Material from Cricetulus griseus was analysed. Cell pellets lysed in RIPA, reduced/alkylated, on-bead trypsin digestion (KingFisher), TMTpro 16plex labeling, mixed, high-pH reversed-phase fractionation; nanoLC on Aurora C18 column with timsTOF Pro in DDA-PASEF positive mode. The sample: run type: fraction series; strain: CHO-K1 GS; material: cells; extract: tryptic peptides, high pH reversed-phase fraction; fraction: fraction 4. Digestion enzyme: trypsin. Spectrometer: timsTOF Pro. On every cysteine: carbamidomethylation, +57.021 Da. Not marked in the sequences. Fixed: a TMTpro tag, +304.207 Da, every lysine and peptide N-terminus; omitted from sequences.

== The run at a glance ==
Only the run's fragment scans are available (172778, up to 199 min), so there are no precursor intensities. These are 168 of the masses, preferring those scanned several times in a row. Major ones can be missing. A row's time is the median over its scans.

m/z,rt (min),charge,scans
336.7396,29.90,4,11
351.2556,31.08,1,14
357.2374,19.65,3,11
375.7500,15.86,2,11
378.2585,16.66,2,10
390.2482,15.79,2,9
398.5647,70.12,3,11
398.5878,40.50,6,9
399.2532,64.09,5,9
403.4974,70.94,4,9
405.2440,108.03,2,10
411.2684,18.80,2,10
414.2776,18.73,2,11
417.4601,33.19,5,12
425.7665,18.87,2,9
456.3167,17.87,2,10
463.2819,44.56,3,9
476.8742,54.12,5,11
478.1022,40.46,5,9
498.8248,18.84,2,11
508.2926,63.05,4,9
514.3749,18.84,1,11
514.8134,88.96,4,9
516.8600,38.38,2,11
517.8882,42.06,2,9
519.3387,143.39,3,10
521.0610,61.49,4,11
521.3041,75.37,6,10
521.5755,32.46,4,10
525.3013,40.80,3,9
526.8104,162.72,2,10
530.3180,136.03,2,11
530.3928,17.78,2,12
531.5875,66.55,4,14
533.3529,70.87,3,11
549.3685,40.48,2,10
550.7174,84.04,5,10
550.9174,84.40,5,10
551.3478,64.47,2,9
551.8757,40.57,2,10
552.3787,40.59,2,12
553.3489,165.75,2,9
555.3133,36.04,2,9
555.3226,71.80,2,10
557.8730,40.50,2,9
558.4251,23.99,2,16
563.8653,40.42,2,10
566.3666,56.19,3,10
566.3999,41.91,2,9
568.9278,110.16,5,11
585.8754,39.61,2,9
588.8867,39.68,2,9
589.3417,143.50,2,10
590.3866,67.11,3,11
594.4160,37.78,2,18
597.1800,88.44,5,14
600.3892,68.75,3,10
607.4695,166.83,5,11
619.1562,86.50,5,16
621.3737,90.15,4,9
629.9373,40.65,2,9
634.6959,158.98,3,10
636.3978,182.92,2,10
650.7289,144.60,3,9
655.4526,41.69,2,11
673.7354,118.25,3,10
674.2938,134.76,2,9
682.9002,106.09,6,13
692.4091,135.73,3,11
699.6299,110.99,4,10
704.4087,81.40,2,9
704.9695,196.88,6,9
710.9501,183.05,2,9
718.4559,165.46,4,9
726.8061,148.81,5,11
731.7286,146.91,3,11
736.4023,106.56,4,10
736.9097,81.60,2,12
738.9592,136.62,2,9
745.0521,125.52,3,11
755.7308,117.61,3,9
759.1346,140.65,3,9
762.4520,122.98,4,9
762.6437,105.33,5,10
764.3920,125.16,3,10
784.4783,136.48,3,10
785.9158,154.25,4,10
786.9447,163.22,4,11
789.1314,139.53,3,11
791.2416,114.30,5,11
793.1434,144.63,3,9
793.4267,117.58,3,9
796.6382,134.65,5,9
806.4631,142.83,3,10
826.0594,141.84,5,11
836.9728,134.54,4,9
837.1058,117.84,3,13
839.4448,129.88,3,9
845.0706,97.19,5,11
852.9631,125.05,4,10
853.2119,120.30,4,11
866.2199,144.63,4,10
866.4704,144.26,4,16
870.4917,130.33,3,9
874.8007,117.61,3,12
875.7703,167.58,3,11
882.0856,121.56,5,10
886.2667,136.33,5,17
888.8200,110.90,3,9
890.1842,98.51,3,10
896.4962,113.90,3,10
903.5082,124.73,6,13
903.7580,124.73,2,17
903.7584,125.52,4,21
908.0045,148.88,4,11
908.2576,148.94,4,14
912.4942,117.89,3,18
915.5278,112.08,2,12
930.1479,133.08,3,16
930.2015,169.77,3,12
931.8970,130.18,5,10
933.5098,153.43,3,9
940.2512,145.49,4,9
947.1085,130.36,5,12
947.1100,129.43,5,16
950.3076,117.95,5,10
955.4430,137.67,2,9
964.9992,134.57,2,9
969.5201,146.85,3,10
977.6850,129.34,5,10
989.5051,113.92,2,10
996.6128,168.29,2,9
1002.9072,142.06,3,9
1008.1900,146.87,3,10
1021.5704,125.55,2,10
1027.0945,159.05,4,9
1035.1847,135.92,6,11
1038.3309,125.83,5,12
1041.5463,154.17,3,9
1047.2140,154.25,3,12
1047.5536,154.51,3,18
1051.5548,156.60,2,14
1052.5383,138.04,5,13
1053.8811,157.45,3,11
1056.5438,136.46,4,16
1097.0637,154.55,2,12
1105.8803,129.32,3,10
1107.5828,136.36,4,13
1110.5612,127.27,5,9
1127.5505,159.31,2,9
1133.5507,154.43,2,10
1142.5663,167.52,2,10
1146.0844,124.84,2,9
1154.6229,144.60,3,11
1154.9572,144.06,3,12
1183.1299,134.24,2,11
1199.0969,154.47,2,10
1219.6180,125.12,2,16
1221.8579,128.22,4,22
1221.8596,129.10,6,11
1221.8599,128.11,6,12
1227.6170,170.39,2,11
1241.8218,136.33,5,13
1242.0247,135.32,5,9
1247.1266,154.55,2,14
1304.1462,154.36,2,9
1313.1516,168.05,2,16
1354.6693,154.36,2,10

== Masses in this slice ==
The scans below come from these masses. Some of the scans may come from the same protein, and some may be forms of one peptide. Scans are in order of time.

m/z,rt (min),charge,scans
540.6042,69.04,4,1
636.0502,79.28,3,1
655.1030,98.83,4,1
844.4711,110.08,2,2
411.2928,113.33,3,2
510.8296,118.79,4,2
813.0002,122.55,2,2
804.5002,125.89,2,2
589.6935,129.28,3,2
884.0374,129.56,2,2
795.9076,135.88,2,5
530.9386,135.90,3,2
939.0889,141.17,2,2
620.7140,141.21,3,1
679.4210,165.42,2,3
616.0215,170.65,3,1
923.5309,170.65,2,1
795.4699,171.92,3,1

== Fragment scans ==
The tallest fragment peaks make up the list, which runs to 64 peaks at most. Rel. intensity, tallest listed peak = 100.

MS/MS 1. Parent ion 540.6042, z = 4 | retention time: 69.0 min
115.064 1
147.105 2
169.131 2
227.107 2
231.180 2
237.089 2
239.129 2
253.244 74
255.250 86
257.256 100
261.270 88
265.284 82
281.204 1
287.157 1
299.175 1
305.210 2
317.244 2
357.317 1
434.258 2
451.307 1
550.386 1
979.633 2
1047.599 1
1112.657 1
Fragment annotation:
550.386  y2 +VK
434.258  b1 +E
Peptide candidates:
1. EKKPVDVK (90%)

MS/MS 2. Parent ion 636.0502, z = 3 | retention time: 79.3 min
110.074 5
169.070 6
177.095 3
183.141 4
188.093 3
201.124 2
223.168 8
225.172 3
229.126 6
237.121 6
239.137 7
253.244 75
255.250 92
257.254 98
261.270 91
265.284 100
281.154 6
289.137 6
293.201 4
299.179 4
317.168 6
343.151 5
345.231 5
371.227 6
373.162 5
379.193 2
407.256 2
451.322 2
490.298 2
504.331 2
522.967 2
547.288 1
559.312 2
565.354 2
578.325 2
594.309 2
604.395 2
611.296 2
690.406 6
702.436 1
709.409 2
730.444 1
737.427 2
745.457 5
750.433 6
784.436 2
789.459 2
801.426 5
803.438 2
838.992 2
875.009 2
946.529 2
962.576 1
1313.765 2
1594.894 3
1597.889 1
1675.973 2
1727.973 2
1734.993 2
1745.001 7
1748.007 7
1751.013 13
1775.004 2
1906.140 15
Fragment annotation: no ion series assigned
Peptide candidates: unknown

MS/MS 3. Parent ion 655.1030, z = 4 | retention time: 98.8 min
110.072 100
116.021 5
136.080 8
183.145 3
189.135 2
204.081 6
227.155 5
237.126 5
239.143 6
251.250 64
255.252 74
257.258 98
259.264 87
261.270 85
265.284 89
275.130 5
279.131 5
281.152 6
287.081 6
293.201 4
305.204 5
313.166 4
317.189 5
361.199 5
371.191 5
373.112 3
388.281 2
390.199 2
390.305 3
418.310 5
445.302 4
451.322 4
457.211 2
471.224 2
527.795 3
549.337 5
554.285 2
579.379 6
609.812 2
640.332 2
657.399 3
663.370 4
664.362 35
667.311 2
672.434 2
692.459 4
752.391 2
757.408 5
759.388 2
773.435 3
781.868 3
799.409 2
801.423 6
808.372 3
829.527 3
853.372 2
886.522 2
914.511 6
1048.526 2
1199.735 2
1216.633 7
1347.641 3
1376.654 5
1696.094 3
Fragment annotation:
451.322  y1 +K
579.379  y2 +Q
692.459  y3 +L
829.527  y4 +H
549.337  b2 +LM
664.362  b3 +D
801.423  b4 +H
914.511  b5 +I
1216.633  b8 +CAA
1376.654  b9 +C
390.305  a1
773.435  a4
110.072  imm H
Peptide candidates:
1. LMDHICAACGQVQHLQK (90%)

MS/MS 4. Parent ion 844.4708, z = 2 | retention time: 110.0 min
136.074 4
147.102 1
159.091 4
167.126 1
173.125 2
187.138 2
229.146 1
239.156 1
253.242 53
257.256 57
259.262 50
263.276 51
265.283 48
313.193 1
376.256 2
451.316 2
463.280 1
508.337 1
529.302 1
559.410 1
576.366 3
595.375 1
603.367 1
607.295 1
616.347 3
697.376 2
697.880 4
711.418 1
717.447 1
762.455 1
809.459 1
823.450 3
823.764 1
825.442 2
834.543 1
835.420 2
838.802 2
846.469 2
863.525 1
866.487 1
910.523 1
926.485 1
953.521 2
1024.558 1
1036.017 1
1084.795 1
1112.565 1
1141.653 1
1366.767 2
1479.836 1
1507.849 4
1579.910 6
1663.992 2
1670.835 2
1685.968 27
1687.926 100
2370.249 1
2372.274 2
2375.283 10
Fragment annotation:
451.316  y1 +K
825.442  y4 +NME
926.485  y5 +T
1112.565  y6 +W
376.256  b1 +A
463.280  b2 +S
576.366  b3 +L
762.455  b4 +W
1687.926  prec
159.091  imm W
Peptide candidates:
1. ASLWTNMEK (90%)

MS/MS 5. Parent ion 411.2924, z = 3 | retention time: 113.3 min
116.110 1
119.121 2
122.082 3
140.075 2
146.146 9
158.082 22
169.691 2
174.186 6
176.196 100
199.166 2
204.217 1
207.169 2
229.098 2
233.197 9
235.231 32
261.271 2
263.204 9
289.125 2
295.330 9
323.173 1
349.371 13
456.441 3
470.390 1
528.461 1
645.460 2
Fragment annotation: no ion series assigned
Peptide candidates: none found

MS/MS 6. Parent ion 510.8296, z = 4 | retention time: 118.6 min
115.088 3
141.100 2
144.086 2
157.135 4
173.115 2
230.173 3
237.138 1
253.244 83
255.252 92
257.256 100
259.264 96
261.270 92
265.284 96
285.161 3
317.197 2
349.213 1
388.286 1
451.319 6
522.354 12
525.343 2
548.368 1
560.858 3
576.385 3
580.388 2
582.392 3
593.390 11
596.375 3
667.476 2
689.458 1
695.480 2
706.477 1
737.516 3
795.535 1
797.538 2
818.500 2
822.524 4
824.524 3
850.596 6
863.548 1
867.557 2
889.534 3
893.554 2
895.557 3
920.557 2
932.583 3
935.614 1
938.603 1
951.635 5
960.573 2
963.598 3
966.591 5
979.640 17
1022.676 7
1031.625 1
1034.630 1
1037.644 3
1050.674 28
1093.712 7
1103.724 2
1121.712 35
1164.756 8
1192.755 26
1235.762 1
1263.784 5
Fragment annotation:
451.319  y1 +K
522.354  y2 +A
593.390  y3 +A
706.477  y4 +L
737.516  b1 +K
850.596  b2 +L
979.640  b3 +E
1050.674  b4 +A
1121.712  b5 +A
1192.755  b6 +A
1263.784  b7 +A
951.635  a3
1022.676  a4
1093.712  a5
1164.756  a6
Peptide candidates:
1. KLEAAAAALAAK (99%)

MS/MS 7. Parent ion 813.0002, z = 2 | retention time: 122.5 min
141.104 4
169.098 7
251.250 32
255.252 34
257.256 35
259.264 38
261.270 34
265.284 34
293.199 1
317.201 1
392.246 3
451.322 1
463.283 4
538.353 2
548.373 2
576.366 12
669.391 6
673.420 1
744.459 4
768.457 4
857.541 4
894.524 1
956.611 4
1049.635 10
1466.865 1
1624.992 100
Fragment annotation:
451.322  y1 +K
538.353  y2 +S
669.391  y3 +M
768.457  y4 +V
1049.635  y7 +PAL
392.246  b1 +S
463.283  b2 +A
576.366  b3 +L
673.420  b4 +P
744.459  b5 +A
857.541  b6 +L
956.611  b7 +V
548.373  a3
1624.992  prec
Peptide candidates:
1. SALPALVMSK (90%)

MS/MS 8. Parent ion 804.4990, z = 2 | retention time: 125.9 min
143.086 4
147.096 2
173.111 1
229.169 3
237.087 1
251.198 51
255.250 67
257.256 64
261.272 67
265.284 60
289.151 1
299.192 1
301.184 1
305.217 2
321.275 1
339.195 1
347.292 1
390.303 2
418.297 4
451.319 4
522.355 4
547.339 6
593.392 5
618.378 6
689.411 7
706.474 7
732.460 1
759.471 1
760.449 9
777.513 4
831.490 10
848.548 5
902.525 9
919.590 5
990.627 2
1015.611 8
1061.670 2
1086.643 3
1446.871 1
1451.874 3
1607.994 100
Compared with scan 6, this peptide measures about 432.31 Da lighter. Recurring here: scan 6's y1, y2, y3 and y4. Shifted by that mass: scan 6's b2 to 418.297 (b1 here), b3 to 547.339 (b2 here), b4 to 618.378 (b3 here), b5 to 689.411 (b4 here), b6 to 760.449 (b5 here).
Fragment annotation:
451.319  y1 +K
522.355  y2 +A
593.392  y3 +A
706.474  y4 +L
777.513  y5 +A
848.548  y6 +A
919.590  y7 +A
990.627  y8 +A
1061.670  y9 +A
418.297  b1 +L
547.339  b2 +E
618.378  b3 +A
689.411  b4 +A
760.449  b5 +A
831.490  b6 +A
902.525  b7 +A
1015.611  b8 +L
1086.643  b9 +A
390.303  a1
732.460  a5
1607.994  prec
Peptide candidates:
1. LEAAAAALAAK (99%)

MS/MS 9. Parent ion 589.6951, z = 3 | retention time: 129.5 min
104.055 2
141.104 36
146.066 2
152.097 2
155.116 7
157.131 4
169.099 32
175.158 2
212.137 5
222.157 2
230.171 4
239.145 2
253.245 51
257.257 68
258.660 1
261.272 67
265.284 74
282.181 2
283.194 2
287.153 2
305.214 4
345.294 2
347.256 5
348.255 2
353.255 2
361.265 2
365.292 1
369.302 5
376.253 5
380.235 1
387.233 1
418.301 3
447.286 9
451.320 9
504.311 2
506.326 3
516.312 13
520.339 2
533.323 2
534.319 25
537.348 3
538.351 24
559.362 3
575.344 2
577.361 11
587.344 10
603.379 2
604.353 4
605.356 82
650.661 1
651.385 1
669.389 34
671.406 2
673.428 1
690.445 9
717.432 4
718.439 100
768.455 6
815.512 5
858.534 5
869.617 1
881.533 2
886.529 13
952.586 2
Against scan 7, this peptide measures about 142.08 Da heavier. Shared peaks include scan 7's y1, y2, y3 and y4. Moved by the same mass: that scan's b1 to 534.319 (b3 here), b2 to 605.356 (b4 here), b3 to 718.439 (b5 here), b5 to 886.529 (b7 here).
Fragment annotation:
451.320  y1 +K
538.351  y2 +S
669.389  y3 +M
768.455  y4 +V
881.533  y5 +L
952.586  y6 +A
376.253  b1 +A
447.286  b2 +A
534.319  b3 +S
605.356  b4 +A
718.439  b5 +L
886.529  b7 +PA
520.339  y2-H2O
651.385  y3-H2O
516.312  b3-H2O
587.344  b4-H2O
348.255  a1
506.326  a3
577.361  a4
690.445  a5
858.534  a7
282.181  internal ALP
104.055  imm M
305.214  whole tag
Peptide candidates:
1. AASALPALVMSK (99%)

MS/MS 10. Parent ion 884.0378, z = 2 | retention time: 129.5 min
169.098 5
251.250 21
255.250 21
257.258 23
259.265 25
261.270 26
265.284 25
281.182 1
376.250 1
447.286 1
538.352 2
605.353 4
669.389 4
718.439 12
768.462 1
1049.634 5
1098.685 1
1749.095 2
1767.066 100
The same neutral mass as scan 9, in a different charge state and at about the same time. The peaks in common include that scan's b1, b2, b4, b5, y2, y3 and y4.
Fragment annotation:
538.352  y2 +SK
669.389  y3 +M
768.462  y4 +V
1049.634  y7 +PAL
376.250  b1 +A
447.286  b2 +A
605.353  b4 +SA
718.439  b5 +L
1098.685  b9
1767.066  prec
Peptide candidates:
1. AASALPALVMSK (90%)

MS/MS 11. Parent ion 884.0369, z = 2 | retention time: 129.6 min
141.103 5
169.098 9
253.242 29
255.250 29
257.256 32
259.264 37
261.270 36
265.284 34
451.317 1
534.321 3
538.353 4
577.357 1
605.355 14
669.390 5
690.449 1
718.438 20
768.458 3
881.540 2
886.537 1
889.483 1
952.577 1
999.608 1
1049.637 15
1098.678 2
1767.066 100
Same precursor as scan 10 and at about the same time. Shared peaks include scan 10's b4, b5, b9, y2, y3, y4 and y7.
Fragment annotation:
451.317  y1 +K
538.353  y2 +S
669.390  y3 +M
768.458  y4 +V
881.540  y5 +L
952.577  y6 +A
1049.637  y7 +P
534.321  b3 +AAS
605.355  b4 +A
718.438  b5 +L
999.608  b8 +PAL
1098.678  b9 +V
577.357  a4
1767.066  prec
Peptide candidates:
1. AASALPALVMSK (99%)

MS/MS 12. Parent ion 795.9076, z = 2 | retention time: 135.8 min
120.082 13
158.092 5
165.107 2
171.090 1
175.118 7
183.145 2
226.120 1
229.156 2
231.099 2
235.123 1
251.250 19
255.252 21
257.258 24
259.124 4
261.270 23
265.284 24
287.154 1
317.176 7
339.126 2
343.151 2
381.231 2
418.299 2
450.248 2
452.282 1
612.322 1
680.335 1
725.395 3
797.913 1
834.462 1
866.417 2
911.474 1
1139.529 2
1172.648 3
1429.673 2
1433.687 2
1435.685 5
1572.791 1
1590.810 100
Fragment annotation:
175.118  y1 +R
450.248  y4 +GAF
680.335  y6 +TE
866.417  y7 +W
1139.529  y9 +CI
452.282  b1 +F
725.395  b3 +CI
911.474  b4 +W
158.092  y1-NH3
1590.810  prec
120.082  imm F
Peptide candidates:
1. FCIWTEGAFR (90%)

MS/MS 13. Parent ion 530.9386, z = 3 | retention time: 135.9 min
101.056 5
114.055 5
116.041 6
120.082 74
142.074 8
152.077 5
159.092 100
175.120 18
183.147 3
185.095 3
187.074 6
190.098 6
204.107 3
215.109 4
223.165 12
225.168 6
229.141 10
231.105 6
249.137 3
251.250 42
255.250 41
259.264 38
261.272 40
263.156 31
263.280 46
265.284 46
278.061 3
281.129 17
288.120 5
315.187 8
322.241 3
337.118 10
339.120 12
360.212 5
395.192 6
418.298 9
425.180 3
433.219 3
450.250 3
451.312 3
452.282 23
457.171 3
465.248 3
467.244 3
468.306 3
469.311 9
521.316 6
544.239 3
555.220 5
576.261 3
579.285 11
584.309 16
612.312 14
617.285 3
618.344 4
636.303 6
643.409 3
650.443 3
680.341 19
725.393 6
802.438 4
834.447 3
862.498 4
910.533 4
The same neutral mass as scan 12, at another charge and at about the same time. The peaks in common include scan 12's b1, b3, y1, y4 and y6.
Fragment annotation:
175.120  y1 +R
450.250  y4 +GAF
579.285  y5 +E
680.341  y6 +T
452.282  b1 +F
612.312  b2 +C
725.393  b3 +I
433.219  y4-NH3
584.309  a2
288.120  internal TEG
120.082  imm F
159.092  imm W
Peptide candidates:
1. FCIWTEGAFR (99%)

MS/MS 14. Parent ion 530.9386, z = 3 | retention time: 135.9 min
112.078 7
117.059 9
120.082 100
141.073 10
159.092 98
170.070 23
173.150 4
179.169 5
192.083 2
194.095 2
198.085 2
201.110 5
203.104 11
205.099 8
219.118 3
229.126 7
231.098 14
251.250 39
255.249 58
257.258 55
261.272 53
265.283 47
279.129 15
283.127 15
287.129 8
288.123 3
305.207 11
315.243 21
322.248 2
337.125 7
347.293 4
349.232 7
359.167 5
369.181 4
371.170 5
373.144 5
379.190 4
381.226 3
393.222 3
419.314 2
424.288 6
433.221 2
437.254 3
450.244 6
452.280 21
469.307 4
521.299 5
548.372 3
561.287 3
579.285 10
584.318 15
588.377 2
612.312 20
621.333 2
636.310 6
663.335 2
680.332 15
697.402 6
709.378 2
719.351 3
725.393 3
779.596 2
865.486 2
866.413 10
Same precursor as scan 13 and at about the same time. Shared peaks include scan 13's b1, b2, b3, y4, y5 and y6.
Fragment annotation:
393.222  y3 +AFR
450.244  y4 +G
579.285  y5 +E
680.332  y6 +T
866.413  y7 +W
452.280  b1 +F
612.312  b2 +C
725.393  b3 +I
433.221  y4-NH3
424.288  a1
584.318  a2
697.402  a3
120.082  imm F
159.092  imm W
Peptide candidates:
1. FCIWTEGAFR (99%)

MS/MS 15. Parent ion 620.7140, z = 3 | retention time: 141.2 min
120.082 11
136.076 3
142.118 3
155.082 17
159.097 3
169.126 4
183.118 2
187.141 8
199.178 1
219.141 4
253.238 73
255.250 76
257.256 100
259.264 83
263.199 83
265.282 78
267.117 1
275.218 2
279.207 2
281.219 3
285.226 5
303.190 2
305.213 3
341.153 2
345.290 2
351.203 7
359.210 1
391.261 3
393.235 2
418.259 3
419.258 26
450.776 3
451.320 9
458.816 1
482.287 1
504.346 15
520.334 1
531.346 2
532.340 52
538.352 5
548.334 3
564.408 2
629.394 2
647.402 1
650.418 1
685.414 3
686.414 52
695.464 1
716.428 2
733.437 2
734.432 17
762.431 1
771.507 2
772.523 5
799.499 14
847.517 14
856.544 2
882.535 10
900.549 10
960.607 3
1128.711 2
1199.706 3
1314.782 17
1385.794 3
Fragment annotation:
451.320  y1 +K
538.352  y2 +S
734.432  y4 +N[-17.0265]V
847.517  y5 +L
960.607  y6 +L
419.258  b1 +N
532.340  b2 +I
629.394  b3 +P
686.414  b4 +G
799.499  b5 +I
900.549  b6 +T
520.334  y2-H2O
716.428  y4-H2O
359.210  y4-NH3 2+
882.535  b6-H2O
391.261  a1
504.346  a2
771.507  a5
305.213  whole tag
Peptide candidates:
1. NIPGITLLN[-17.0265]VSK (40%)

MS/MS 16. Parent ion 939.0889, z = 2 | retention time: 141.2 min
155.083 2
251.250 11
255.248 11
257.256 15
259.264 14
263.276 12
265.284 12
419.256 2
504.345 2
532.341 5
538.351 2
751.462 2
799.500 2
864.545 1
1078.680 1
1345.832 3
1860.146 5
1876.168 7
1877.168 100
Fragment annotation:
538.351  y2 +SK
751.462  y4 +NV
864.545  y5 +L
1078.680  y7 +TL
1345.832  y10 +PGI
419.256  b1 +N
532.341  b2 +I
799.500  b5 +PGI
504.345  a2
1877.168  prec
Peptide candidates:
1. NIPGITLLNVSK (90%)

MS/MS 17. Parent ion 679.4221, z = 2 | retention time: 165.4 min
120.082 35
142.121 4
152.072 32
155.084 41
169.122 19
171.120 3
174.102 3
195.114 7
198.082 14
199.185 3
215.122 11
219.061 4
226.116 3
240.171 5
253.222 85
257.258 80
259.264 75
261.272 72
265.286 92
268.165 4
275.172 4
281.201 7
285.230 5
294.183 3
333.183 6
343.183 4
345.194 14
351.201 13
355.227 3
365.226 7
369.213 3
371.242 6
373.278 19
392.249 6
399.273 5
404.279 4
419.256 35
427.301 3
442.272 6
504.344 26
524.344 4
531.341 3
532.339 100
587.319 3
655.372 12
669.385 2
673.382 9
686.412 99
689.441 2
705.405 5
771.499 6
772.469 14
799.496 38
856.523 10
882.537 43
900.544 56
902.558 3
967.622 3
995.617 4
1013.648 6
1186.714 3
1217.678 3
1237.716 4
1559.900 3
Against scan 16, this peptide measures about 519.33 Da lighter. The peaks in common include scan 16's b1, b2 and b5.
Fragment annotation:
419.256  b1 +N
532.339  b2 +I
686.412  b4 +PG
799.496  b5 +I
900.544  b6 +T
669.385  b4-NH3
882.537  b6-H2O
995.617  b7-H2O
504.344  a2
771.499  a5
268.165  internal IPG
369.213  internal PGIT
Peptide candidates:
1. NIPGITLLNV (98%)

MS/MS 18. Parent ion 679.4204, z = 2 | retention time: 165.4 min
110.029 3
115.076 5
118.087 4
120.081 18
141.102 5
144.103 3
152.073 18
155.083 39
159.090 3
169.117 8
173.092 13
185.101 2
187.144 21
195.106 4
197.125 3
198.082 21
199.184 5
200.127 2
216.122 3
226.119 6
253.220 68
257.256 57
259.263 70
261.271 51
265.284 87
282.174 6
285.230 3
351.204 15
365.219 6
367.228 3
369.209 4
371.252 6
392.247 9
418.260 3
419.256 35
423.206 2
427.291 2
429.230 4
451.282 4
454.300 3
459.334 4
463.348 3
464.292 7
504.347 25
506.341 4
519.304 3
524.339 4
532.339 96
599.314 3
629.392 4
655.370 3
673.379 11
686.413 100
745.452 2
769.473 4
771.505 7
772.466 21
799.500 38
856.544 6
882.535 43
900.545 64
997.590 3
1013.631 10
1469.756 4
Same precursor as scan 17 and at about the same time. Recurring here: scan 17's b1, b2, b4, b5 and b6.
Fragment annotation:
118.087  y1 +V
419.256  b1 +N
532.339  b2 +I
629.392  b3 +P
686.413  b4 +G
799.500  b5 +I
900.545  b6 +T
1013.631  b7 +L
882.535  b6-H2O
504.347  a2
771.505  a5
369.209  internal PGIT
Peptide candidates:
1. NIPGITLLNV (99%)

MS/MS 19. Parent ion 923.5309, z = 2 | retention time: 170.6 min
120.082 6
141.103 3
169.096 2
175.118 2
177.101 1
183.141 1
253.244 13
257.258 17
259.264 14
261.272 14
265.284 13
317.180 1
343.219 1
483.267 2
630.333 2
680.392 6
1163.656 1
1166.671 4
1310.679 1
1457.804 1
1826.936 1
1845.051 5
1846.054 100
Fragment annotation:
175.118  y1 +R
483.267  y5
630.333  y6 +F
1166.671  y11
680.392  b3 +LFD
1846.054  prec
120.082  imm F
Peptide candidates:
1. LFDPINLVFPPGGR (90%)

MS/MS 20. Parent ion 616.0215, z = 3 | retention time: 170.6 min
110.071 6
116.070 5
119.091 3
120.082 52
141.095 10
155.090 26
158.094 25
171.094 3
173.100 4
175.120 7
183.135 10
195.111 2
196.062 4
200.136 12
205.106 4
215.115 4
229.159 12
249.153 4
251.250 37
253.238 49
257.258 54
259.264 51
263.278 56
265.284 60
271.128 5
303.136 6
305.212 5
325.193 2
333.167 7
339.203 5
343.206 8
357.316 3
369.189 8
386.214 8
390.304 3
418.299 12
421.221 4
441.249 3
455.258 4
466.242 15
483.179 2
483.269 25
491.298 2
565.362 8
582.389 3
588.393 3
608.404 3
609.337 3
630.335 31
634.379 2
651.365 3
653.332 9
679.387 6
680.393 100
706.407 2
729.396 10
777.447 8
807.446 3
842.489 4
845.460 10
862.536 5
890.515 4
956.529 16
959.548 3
The same neutral mass as scan 19, in a different charge state and at about the same time. Shared peaks include scan 19's b3, y1, y5 and y6.
Fragment annotation:
175.120  y1 +R
386.214  y4 +PGG
483.269  y5 +P
630.335  y6 +F
729.396  y7 +V
842.489  y8 +L
956.529  y9 +N
418.299  b1 +L
565.362  b2 +F
680.393  b3 +D
777.447  b4 +P
158.094  y1-NH3
215.115  y2-NH3
369.189  y4-NH3
466.242  y5-NH3
390.304  a1
441.249  internal VFPP
120.082  imm F
305.212  whole tag
Peptide candidates:
1. LFDPINLVFPPGGR (99%)

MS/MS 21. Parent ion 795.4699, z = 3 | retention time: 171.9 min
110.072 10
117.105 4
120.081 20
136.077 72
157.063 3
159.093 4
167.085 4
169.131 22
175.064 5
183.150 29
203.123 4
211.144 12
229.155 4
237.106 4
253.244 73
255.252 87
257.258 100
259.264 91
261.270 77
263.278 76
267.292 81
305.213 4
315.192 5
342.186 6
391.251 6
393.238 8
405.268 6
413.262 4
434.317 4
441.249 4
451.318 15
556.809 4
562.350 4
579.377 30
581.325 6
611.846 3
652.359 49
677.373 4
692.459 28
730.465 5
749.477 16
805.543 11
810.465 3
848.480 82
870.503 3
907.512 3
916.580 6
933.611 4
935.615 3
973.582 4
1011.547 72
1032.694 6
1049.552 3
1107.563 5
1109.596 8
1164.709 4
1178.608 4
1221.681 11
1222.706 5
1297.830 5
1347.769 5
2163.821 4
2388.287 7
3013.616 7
Fragment annotation:
451.318  y1 +K
579.377  y2 +Q
692.459  y3 +L
805.543  y4 +L
933.611  y5 +Q
581.325  b2 +EF
652.359  b3 +A
848.480  b5 +PV
1011.547  b6 +Y
1221.681  b8 +PI
562.350  y2-NH3
916.580  y5-NH3
342.186  internal PIM
441.249  internal PIMV
120.081  imm F
136.077  imm Y
305.213  whole tag
Peptide candidates:
1. EFAPVYPIMVQLLQK (99%)

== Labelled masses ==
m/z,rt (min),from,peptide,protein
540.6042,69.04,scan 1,EKKPVDVK,Rpl4
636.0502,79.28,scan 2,not assigned,-
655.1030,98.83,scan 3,LMDHICAACGQVQHLQK,Cog5
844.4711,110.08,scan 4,ASLWTNMEK,Cog5
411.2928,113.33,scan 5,not assigned,-
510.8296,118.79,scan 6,KLEAAAAALAAK,Rpl4
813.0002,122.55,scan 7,SALPALVMSK,Rpl4
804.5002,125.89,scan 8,LEAAAAALAAK,Rpl4
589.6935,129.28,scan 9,AASALPALVMSK,Rpl4
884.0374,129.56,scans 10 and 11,AASALPALVMSK,Rpl4
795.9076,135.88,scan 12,FCIWTEGAFR,Rpl4
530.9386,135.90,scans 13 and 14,FCIWTEGAFR,Rpl4
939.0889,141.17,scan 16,NIPGITLLNVSK,Rpl4
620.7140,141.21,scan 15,NIPGITLLN[-17.0265]VSK (only a guess),"Rpl4, if the peptide is right"
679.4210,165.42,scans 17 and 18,NIPGITLLNV,Rpl4
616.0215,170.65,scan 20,LFDPINLVFPPGGR,Cog5
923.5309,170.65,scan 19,LFDPINLVFPPGGR,Cog5
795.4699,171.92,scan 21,EFAPVYPIMVQLLQK,Cog5

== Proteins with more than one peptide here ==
- Scans 1, 6, 7, 8, 9, 10, 11, 12, 13, 14, 16, 17 and 18: 8 peptides of Large ribosomal subunit protein uL4 (Rpl4, A0A9J7FZF7). These scans cover residues 129-140, 223-234, 249-258, 353-364 and 380-387 of its 423 residues. Scan 15 may belong here too.
- Scans 3, 4, 19, 20 and 21: 4 peptides of Conserved oligomeric Golgi complex subunit 5 (Cog5, A0A8C2QH74). These scans cover residues 297-322, 462-475 and 809-823 of its 829 residues.